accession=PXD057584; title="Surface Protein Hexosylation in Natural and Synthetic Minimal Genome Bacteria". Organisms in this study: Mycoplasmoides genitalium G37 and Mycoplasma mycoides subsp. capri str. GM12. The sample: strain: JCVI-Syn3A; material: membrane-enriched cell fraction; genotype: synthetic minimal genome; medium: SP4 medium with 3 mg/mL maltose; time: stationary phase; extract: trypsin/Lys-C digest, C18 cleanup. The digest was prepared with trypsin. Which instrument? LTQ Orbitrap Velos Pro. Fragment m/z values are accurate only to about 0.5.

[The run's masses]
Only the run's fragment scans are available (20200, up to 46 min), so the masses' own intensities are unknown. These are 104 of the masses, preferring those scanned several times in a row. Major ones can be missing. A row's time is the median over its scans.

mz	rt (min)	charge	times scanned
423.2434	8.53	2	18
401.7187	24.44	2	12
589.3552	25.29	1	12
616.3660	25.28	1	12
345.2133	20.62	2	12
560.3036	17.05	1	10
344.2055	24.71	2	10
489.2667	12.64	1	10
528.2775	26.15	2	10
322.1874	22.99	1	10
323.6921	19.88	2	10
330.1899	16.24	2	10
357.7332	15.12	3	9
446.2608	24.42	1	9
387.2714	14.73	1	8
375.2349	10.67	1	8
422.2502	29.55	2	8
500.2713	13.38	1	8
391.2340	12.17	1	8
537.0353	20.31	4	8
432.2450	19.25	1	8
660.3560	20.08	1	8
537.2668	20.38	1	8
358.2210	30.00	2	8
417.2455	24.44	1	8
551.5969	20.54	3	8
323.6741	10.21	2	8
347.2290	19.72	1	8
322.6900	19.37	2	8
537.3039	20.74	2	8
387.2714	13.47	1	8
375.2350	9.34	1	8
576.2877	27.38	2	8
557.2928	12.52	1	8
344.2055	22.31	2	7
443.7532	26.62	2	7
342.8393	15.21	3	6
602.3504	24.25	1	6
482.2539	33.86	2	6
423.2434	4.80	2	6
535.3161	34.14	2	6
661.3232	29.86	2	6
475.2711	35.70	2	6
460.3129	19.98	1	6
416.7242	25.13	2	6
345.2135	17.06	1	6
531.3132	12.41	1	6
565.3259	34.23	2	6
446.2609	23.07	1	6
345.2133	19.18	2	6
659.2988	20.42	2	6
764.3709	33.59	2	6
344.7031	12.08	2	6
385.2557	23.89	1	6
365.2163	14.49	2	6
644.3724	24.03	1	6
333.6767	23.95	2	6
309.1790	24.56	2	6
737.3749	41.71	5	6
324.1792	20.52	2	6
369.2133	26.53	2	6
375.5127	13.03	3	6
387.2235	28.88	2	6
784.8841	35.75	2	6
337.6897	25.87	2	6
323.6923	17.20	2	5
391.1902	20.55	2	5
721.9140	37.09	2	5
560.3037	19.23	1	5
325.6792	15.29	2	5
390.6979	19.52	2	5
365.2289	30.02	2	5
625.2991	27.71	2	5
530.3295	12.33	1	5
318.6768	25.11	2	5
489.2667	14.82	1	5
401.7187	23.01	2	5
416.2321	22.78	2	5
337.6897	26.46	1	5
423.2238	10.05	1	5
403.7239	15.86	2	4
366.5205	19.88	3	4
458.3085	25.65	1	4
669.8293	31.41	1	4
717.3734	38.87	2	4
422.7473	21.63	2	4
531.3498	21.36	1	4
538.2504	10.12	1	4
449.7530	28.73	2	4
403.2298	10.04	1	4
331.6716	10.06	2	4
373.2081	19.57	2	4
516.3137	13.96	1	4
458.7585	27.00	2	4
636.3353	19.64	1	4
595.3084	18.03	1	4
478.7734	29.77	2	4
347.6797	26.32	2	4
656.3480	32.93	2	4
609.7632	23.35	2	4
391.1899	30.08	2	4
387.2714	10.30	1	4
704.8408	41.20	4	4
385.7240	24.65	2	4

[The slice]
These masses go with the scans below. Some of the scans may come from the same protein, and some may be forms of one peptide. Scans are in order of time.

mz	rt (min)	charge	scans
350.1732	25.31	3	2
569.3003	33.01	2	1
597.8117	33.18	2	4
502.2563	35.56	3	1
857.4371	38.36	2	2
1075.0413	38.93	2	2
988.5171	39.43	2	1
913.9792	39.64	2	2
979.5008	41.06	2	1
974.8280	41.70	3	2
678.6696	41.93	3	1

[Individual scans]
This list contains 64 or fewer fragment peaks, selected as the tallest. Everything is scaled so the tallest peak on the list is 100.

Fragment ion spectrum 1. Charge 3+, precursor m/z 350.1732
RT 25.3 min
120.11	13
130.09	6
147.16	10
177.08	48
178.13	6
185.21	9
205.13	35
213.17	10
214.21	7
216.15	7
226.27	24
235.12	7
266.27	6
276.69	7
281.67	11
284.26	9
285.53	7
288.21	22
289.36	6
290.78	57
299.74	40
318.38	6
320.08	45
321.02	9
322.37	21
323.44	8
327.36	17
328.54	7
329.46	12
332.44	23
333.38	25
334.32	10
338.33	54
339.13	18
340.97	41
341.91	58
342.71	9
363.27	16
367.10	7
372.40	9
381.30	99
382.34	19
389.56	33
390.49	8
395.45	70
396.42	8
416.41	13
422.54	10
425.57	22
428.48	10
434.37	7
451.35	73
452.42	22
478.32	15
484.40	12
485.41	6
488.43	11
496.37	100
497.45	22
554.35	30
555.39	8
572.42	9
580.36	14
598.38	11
Top candidate: EHTTEYLR 0.85 or other 0.15
Protein: Asparagine--tRNA ligase (asnS, Q6MUF2, Mycoplasma mycoides)
Marked peaks: {"b6²⁺": 381.30, "y3": 451.35, "y4²⁺": 290.78, "y5²⁺": 340.97, "b5²⁺": 299.74, "b4-H2O²⁺ or y3²⁺": 226.27, "y3 13C": 452.42, "y2": 288.21, "y4": 580.36, "b5": 598.38, "b4²⁺": 235.12}

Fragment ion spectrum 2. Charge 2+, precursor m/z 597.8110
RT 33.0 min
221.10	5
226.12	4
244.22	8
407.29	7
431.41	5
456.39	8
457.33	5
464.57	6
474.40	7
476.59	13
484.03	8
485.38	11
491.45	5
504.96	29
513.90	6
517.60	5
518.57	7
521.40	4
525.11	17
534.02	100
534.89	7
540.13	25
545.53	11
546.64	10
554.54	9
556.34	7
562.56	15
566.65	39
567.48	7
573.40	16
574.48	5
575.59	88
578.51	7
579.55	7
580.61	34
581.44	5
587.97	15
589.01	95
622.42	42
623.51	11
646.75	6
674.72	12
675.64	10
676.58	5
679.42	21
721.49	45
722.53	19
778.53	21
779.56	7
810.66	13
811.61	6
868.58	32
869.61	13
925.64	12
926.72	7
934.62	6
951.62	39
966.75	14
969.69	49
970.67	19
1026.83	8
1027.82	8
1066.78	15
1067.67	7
Top candidate: [+57.0215]-APTFVTNYPK 0.55 or other 0.45
Protein: Asparagine--tRNA ligase (asnS, Q6MUF2, Mycoplasma mycoides), if the peptide is right
Marked peaks: {"y9²⁺": 534.02, "p-H2O²⁺": 589.01, "y8": 969.69, "y6": 721.49, "y5": 622.42, "b8": 951.62, "y7": 868.58, "y6 13C": 722.53, "y8 13C": 970.67, "b5": 573.40, "y9": 1066.78, "y7 13C": 869.61, "y5 13C": 623.51, "y8²⁺": 485.38, "y2": 244.22, "b4-H2O": 456.39, "y9 13C": 1067.67, "b4": 474.40, "y3": 407.29, "b8-NH3": 934.62, "b5 13C": 574.48, "y4": 521.40, "b2": 226.12}

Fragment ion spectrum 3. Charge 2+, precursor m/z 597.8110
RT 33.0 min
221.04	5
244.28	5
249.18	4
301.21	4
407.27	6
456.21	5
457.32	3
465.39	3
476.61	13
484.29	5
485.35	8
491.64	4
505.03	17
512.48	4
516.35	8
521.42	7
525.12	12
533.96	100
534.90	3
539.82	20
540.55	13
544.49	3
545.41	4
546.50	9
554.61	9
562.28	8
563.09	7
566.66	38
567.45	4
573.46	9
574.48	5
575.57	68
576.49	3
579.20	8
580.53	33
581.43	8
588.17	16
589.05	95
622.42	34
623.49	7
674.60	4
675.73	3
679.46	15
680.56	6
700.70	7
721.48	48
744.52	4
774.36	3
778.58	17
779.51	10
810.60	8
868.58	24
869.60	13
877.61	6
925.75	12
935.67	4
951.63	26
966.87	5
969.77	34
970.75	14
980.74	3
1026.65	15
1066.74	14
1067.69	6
Top candidate: [+57.0215]-APTFVTNYPK 0.80 or other 0.20
Protein: Asparagine--tRNA ligase (asnS, Q6MUF2, Mycoplasma mycoides), if the peptide is right
Marked peaks: {"y9²⁺": 533.96, "p-H2O²⁺": 589.05, "y6": 721.48, "y8": 969.77, "y5": 622.42, "b8": 951.63, "y7": 868.58, "y8 13C": 970.75, "y9": 1066.74, "y7 13C": 869.60, "b5": 573.46, "y8²⁺": 485.35, "y4": 521.42, "y5 13C": 623.49, "y3": 407.27, "y9 13C": 1067.69, "y2": 244.28, "b5 13C": 574.48, "b6": 674.60, "a5": 545.41}

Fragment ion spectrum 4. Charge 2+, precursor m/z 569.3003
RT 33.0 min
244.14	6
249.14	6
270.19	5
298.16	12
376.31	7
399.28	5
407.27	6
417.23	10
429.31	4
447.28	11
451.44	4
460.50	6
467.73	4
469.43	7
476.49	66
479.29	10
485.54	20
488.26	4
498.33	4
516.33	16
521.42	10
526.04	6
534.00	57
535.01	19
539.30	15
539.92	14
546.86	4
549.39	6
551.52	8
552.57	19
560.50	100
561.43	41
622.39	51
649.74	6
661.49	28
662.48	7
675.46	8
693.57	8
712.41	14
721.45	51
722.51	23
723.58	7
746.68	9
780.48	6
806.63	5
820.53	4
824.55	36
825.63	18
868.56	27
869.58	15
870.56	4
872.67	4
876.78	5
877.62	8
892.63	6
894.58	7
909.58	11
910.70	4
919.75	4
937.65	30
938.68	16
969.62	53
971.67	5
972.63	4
Top candidate: APTFVTNYPK 0.99
Protein: Asparagine--tRNA ligase (asnS, Q6MUF2, Mycoplasma mycoides)
Marked peaks: {"p-H2O²⁺": 560.50, "y8-H2O²⁺": 476.49, "y9²⁺": 534.00, "y8": 969.62, "y5": 622.39, "y6": 721.45, "y7": 868.56, "y6 13C": 722.51, "y8²⁺": 485.54, "b5": 516.33, "y7 13C": 869.58, "y4": 521.42, "b4": 417.23, "b8": 894.58, "y3": 407.27, "y2": 244.14, "b4-H2O": 399.28, "b3": 270.19, "b5-H2O": 498.33}

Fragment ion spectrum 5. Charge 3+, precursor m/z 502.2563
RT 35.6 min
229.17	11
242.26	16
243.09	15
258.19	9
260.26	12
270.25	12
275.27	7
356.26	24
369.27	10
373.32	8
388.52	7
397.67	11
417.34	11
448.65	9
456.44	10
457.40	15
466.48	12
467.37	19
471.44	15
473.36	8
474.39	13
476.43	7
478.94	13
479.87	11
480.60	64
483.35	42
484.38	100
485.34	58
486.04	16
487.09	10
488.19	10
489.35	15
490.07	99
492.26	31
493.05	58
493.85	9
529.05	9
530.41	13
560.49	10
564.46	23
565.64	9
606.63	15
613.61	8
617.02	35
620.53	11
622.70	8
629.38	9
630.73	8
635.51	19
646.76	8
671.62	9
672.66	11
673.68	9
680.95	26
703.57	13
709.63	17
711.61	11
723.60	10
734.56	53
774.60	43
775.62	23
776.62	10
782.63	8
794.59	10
Top candidate: SGQLHAEAFAQAFK 0.99
Protein: Asparagine--tRNA ligase (asnS, Q6MUF2, Mycoplasma mycoides)
Marked peaks: {"y4": 493.05, "y11²⁺": 617.02, "y12²⁺": 680.95, "y5": 564.46, "y13²⁺": 709.63, "b12²⁺": 606.63, "b9²⁺": 471.44, "b8²⁺": 397.67, "y10²⁺": 560.49, "y8²⁺": 456.44, "y5 13C": 565.64, "y4-NH3": 476.43}

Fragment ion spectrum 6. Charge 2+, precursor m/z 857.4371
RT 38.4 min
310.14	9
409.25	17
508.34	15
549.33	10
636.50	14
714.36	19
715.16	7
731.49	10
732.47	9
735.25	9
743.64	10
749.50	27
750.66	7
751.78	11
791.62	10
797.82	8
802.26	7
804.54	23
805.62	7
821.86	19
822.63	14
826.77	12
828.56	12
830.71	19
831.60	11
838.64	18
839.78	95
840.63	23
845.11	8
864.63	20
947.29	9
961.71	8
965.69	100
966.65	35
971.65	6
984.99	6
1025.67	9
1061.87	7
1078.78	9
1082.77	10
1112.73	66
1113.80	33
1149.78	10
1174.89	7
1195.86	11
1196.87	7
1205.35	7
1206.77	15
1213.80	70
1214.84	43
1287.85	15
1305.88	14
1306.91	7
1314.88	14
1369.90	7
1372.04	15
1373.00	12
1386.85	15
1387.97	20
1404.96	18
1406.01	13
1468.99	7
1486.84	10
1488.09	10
Top candidate: LNDGTTFTDLQVVYK 0.99
Protein: Asparagine--tRNA ligase (asnS, Q6MUF2, Mycoplasma mycoides)
Marked peaks: {"y8": 965.69, "y10": 1213.80, "y9": 1112.73, "y10 13C": 1214.84, "y8 13C": 966.65, "y9 13C": 1113.80, "y6 or b7": 749.50, "y7": 864.63, "b13": 1404.96, "y3": 409.25, "y12": 1372.04, "b13-H2O": 1386.85, "b11": 1206.77, "y4": 508.34, "b12-H2O": 1287.85, "b12": 1305.88, "y5": 636.50, "y11": 1314.88, "b13 13C": 1406.01, "y12 13C": 1373.00, "y10-H2O": 1195.86, "b7-H2O or y6-H2O": 731.49, "y13": 1486.84, "b10": 1078.78, "y2": 310.14, "y13-H2O": 1468.99, "b12 13C": 1306.91}

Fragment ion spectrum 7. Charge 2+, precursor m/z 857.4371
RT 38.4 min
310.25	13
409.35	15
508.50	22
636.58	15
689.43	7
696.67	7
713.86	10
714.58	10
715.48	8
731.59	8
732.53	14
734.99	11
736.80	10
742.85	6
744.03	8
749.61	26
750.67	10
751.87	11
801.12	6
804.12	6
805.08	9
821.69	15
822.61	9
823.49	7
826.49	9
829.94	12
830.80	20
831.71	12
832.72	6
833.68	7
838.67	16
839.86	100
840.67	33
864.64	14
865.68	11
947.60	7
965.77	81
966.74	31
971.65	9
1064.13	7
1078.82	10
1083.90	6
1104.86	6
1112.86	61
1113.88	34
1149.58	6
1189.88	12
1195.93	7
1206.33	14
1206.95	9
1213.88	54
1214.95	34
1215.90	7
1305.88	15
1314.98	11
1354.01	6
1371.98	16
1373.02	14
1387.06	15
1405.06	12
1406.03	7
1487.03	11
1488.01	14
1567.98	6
Same precursor as scan 6 and at about the same time. Recurring here: scan 6's y5, y7, y8, y9, y10, y11, y12 and y13.
Top candidate: LNDGTTFTDLQVVYK 0.99
Protein: Asparagine--tRNA ligase (asnS, Q6MUF2, Mycoplasma mycoides)
Marked peaks: {"y8": 965.77, "y9": 1112.86, "y10": 1213.88, "y10 13C": 1214.95, "y9 13C": 1113.88, "y8 13C": 966.74, "b7 or y6": 749.61, "y4": 508.50, "y12": 1371.98, "y5": 636.58, "b12": 1305.88, "y3": 409.35, "y7": 864.64, "b7-NH3": 732.53, "y12 13C": 1373.02, "y2": 310.25, "b13": 1405.06, "y11": 1314.98, "y13": 1487.03, "b10": 1078.82, "y13²⁺": 744.03, "y10-H2O": 1195.93, "b8-NH3": 833.68, "b9-H2O": 947.60, "b13 13C": 1406.03, "b14": 1567.98, "y14²⁺": 801.12, "y12-H2O": 1354.01}

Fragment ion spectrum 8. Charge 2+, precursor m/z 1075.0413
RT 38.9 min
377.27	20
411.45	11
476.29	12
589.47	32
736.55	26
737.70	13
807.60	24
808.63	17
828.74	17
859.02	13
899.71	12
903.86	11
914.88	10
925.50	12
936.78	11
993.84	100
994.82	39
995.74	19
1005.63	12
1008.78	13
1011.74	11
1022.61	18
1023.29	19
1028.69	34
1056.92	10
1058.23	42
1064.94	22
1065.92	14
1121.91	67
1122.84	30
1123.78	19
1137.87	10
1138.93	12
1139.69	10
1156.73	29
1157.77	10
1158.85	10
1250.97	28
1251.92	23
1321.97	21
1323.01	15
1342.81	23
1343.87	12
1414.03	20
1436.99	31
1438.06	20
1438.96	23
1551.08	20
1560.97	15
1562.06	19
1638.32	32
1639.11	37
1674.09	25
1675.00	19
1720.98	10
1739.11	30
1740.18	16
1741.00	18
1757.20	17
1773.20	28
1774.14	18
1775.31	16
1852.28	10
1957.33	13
Top candidate: SPIITSNDAEGAGEAFLVTTR 0.99
Protein: Asparagine--tRNA ligase (asnS, Q6MUF2, Mycoplasma mycoides)
Marked peaks: {"y9": 993.84, "y11": 1121.91, "y9 13C": 994.82, "b10": 1028.69, "y5": 589.47, "y14": 1436.99, "y11 13C": 1122.84, "y17": 1739.11, "b12": 1156.73, "b18": 1773.20, "y12": 1250.97, "y6": 736.55, "b17": 1674.09, "y7": 807.60, "y12 13C": 1251.92, "b14": 1342.81, "y10": 1064.94, "y13": 1321.97, "y3": 377.27, "b15": 1414.03, "y15": 1551.08, "y14 13C": 1438.06, "b17 13C": 1675.00, "b18 13C": 1774.14, "b8": 828.74, "y17 13C": 1740.18, "b16": 1560.97, "y13 13C": 1323.01, "y10 13C": 1065.92, "y6 13C": 737.70, "b20-H2O": 1957.33, "b14 13C": 1343.87, "b9": 899.71, "b12-H2O": 1138.93, "b4": 411.45, "y8": 936.78, "b10-NH3": 1011.74, "b12 13C": 1157.77, "y18": 1852.28}

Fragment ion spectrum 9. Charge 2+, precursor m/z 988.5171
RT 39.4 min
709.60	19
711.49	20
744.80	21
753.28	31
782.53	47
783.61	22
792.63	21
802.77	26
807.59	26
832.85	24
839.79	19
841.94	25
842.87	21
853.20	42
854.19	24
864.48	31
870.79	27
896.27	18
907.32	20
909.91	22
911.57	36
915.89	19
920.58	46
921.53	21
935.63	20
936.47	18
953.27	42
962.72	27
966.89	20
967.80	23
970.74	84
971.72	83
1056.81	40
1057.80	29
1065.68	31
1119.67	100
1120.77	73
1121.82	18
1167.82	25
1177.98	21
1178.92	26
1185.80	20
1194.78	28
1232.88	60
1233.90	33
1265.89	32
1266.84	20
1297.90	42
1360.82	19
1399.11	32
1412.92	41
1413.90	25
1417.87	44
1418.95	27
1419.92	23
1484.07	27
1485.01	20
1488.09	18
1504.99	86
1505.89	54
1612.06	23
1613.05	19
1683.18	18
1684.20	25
Top candidate: ASLTVSGQLHAEAFAQAFK 0.99
Protein: Asparagine--tRNA ligase (asnS, Q6MUF2, Mycoplasma mycoides)
Marked peaks: {"y10": 1119.67, "y14": 1504.99, "y10 13C": 1120.77, "y11": 1232.88, "y14 13C": 1505.89, "y7": 782.53, "y13": 1417.87, "y18²⁺": 953.27, "y16²⁺": 853.20, "b14": 1412.92, "y8": 911.57, "y11 13C": 1233.90, "b13": 1265.89, "b11": 1065.68, "y14²⁺": 753.28, "b12": 1194.78, "y13 13C": 1418.95, "y15²⁺": 802.77, "b14 13C": 1413.90, "b16": 1612.06, "y7 13C": 783.61, "y17²⁺": 909.91, "b13 13C": 1266.84, "y6": 711.49, "y13²⁺": 709.60, "y12": 1360.82, "b16 13C": 1613.05}

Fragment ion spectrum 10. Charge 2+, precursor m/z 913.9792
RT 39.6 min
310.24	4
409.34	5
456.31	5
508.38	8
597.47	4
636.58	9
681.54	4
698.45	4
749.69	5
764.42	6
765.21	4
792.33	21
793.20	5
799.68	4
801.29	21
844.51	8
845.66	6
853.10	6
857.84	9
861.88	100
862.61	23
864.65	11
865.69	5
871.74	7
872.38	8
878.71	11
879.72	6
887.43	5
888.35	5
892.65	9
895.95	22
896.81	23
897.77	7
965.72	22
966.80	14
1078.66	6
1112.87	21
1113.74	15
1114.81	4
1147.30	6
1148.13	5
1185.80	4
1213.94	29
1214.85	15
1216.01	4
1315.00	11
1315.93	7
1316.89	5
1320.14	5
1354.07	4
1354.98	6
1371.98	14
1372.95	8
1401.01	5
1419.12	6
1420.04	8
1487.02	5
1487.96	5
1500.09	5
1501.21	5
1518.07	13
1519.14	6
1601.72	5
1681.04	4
Relative to scan 6, the neutral mass is about 113.08 Da heavier. Shared peaks include scan 6's y5, y7, y8, y9, y10, y11, y12 and y13. Moved by the same mass: that scan's b12 to 1419.12 (b13 here), b13 to 1518.07 (b14 here).
Top candidate: ILNDGTTFTDLQVVYK 0.99
Protein: Asparagine--tRNA ligase (asnS, Q6MUF2, Mycoplasma mycoides)
Marked peaks: {"y10": 1213.94, "b8": 862.61, "y8": 965.72, "y14-H2O²⁺": 792.33, "y14²⁺": 801.29, "y9": 1112.87, "y9 13C": 1113.74, "y10 13C": 1214.85, "y8 13C": 966.80, "y12": 1371.98, "b14": 1518.07, "y7": 864.65, "y11": 1315.00, "y5": 636.58, "y15²⁺": 857.84, "b8-H2O": 844.51, "y12 13C": 1372.95, "y4": 508.38, "y11 13C": 1315.93, "y12-NH3": 1354.98, "b14 13C": 1519.14, "b13": 1419.12, "b10": 1078.66, "y3": 409.34, "b14-H2O": 1500.09, "y13": 1487.02, "y6": 749.69, "b13-H2O": 1401.01, "y7 13C": 865.69, "b4": 456.31, "y13 13C": 1487.96, "b7-NH3": 698.45, "y2": 310.24, "b6-NH3": 597.47, "y12-H2O": 1354.07, "b15": 1681.04}

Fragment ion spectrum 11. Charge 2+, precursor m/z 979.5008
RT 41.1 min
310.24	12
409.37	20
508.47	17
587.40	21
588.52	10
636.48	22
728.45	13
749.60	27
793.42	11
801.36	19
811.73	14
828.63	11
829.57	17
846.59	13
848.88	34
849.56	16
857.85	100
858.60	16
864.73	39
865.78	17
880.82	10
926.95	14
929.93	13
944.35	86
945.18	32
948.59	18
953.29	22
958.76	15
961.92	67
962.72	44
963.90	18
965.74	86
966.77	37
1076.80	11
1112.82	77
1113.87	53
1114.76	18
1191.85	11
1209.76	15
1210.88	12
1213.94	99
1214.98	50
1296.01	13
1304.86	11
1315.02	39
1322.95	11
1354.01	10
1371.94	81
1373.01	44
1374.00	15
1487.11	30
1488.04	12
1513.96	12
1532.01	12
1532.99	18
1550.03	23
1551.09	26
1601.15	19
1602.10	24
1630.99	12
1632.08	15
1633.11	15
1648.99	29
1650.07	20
Against scan 10, the neutral mass is about 131.04 Da heavier. The peaks in common include that scan's y8, y9, y10, y11, y12, y13, y14²⁺ and y15²⁺. Moved by the same mass: that scan's b4 to 587.40 (b5 here), b10 to 1209.76 (b11 here), b13 to 1550.03 (b14 here), b14 to 1648.99 (b15 here).
Top candidate: MILNDGTTFTDLQVVYK 0.99
Protein: Asparagine--tRNA ligase (asnS, Q6MUF2, Mycoplasma mycoides)
Marked peaks: {"y15²⁺": 857.85, "y10": 1213.94, "y8": 965.74, "y12": 1371.94, "y9": 1112.82, "y9 13C": 1113.87, "y10 13C": 1214.98, "y12 13C": 1373.01, "y11": 1315.02, "y7": 864.73, "y8 13C": 966.77, "y13": 1487.11, "b15": 1648.99, "y6": 749.60, "b14 13C": 1551.09, "y14 13C": 1602.10, "b14": 1550.03, "y5": 636.48, "b5": 587.40, "b15 13C": 1650.07, "y3": 409.37, "y14": 1601.15, "y14²⁺": 801.36, "b14-NH3": 1532.99, "b8-NH3": 829.57, "y4": 508.47, "y7 13C": 865.78, "b15-NH3": 1632.08, "b11": 1209.76, "b15-NH3 13C": 1633.11, "b8": 846.59, "b7-NH3": 728.45, "y2": 310.24, "b11 13C": 1210.88, "y13 13C": 1488.04, "b15-H2O": 1630.99, "b14-H2O": 1532.01, "b10-H2O": 1076.80, "b8-H2O": 828.63, "b12-H2O": 1304.86, "b12": 1322.95, "b11-H2O": 1191.85, "b5 13C": 588.52, "y12-H2O": 1354.01}

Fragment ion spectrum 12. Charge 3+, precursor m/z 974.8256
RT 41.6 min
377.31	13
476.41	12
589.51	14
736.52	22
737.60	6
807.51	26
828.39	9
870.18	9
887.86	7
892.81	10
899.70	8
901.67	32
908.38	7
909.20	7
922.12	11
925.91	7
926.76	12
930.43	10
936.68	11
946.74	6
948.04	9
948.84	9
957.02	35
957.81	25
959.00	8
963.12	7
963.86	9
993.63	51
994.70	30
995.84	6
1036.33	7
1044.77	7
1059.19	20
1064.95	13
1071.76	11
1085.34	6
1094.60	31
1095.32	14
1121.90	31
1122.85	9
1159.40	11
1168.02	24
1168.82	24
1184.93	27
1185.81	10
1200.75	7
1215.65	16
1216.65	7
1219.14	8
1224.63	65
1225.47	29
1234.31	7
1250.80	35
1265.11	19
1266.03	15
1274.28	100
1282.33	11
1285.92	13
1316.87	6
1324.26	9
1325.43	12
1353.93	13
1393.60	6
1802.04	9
Relative to scan 8, the neutral mass is about 773.39 Da heavier. Recurring here: scan 8's y3, y5, y6, y7, y8, y9, y11 and y12. Shifted by that mass: scan 8's b10 to 1802.04 (b16 here).
Top candidate: NFVYIHSPIITSNDAEGAGEAFLVTTR 0.99
Protein: Asparagine--tRNA ligase (asnS, Q6MUF2, Mycoplasma mycoides)
Marked peaks: {"y9": 993.63, "y12": 1250.80, "b16²⁺": 901.67, "y11": 1121.90, "y9 13C": 994.70, "y7": 807.51, "b22²⁺": 1168.02, "y6": 736.52, "y5": 589.51, "y3": 377.31, "b11": 1285.92, "y4": 476.41, "y18²⁺": 926.76, "b9": 1071.76, "y8": 936.68, "b17²⁺": 930.43, "b16-H2O²⁺": 892.81, "b16": 1802.04, "y17²⁺": 870.18, "b25²⁺": 1324.26, "y11 13C": 1122.85, "y25³⁺": 887.86, "b21-H2O²⁺": 1085.34, "y6 13C": 737.60}

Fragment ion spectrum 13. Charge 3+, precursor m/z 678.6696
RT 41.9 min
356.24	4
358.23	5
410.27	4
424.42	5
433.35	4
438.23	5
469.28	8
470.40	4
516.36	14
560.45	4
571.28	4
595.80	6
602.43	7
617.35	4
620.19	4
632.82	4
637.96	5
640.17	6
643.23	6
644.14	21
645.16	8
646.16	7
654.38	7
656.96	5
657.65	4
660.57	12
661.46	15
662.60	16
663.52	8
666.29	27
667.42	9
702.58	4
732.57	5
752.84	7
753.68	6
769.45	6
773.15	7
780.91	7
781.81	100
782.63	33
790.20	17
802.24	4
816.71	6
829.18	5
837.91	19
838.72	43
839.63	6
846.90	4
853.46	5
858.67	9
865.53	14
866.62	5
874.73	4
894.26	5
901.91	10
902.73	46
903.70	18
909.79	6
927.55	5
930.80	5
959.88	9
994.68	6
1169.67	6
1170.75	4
Top candidate: EVNIDIDQLEWYNNLR 0.99
Protein: Asparagine--tRNA ligase (asnS, Q6MUF2, Mycoplasma mycoides)
Marked peaks: {"b6-H2O": 666.29, "y13-NH3²⁺ or y13-H2O²⁺": 837.91, "y12²⁺": 790.20, "y5-H2O": 661.46, "y6": 865.53, "y4": 516.36, "b6-H2O 13C": 667.42, "b10": 1169.67, "y11²⁺": 732.57, "b8": 927.55, "b4-H2O": 438.23, "y6 13C": 866.62, "b10 13C": 1170.75, "b5": 571.28}

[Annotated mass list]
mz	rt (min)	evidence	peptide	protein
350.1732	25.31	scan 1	EHTTEYLR	asnS
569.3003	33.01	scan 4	APTFVTNYPK	asnS
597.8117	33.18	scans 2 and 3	[+57.0215]-APTFVTNYPK (uncertain)	asnS, if the peptide is right
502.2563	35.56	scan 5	SGQLHAEAFAQAFK	asnS
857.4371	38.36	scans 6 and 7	LNDGTTFTDLQVVYK	asnS
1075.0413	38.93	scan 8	SPIITSNDAEGAGEAFLVTTR	asnS
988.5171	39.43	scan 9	ASLTVSGQLHAEAFAQAFK	asnS
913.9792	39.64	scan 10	ILNDGTTFTDLQVVYK	asnS
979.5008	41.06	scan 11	MILNDGTTFTDLQVVYK	asnS
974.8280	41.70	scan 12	NFVYIHSPIITSNDAEGAGEAFLVTTR	asnS
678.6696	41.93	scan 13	EVNIDIDQLEWYNNLR	asnS

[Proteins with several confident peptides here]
- Scans 1, 4, 5, 6, 7, 8, 9, 10, 11, 12 and 13: 10 peptides of Asparagine--tRNA ligase (asnS, Q6MUF2, Mycoplasma mycoides). These scans cover residues 36-52, 107-114, 148-174, 188-206, 338-347 and 395-410 of its 452 residues. Scans 2 and 3 may belong here too.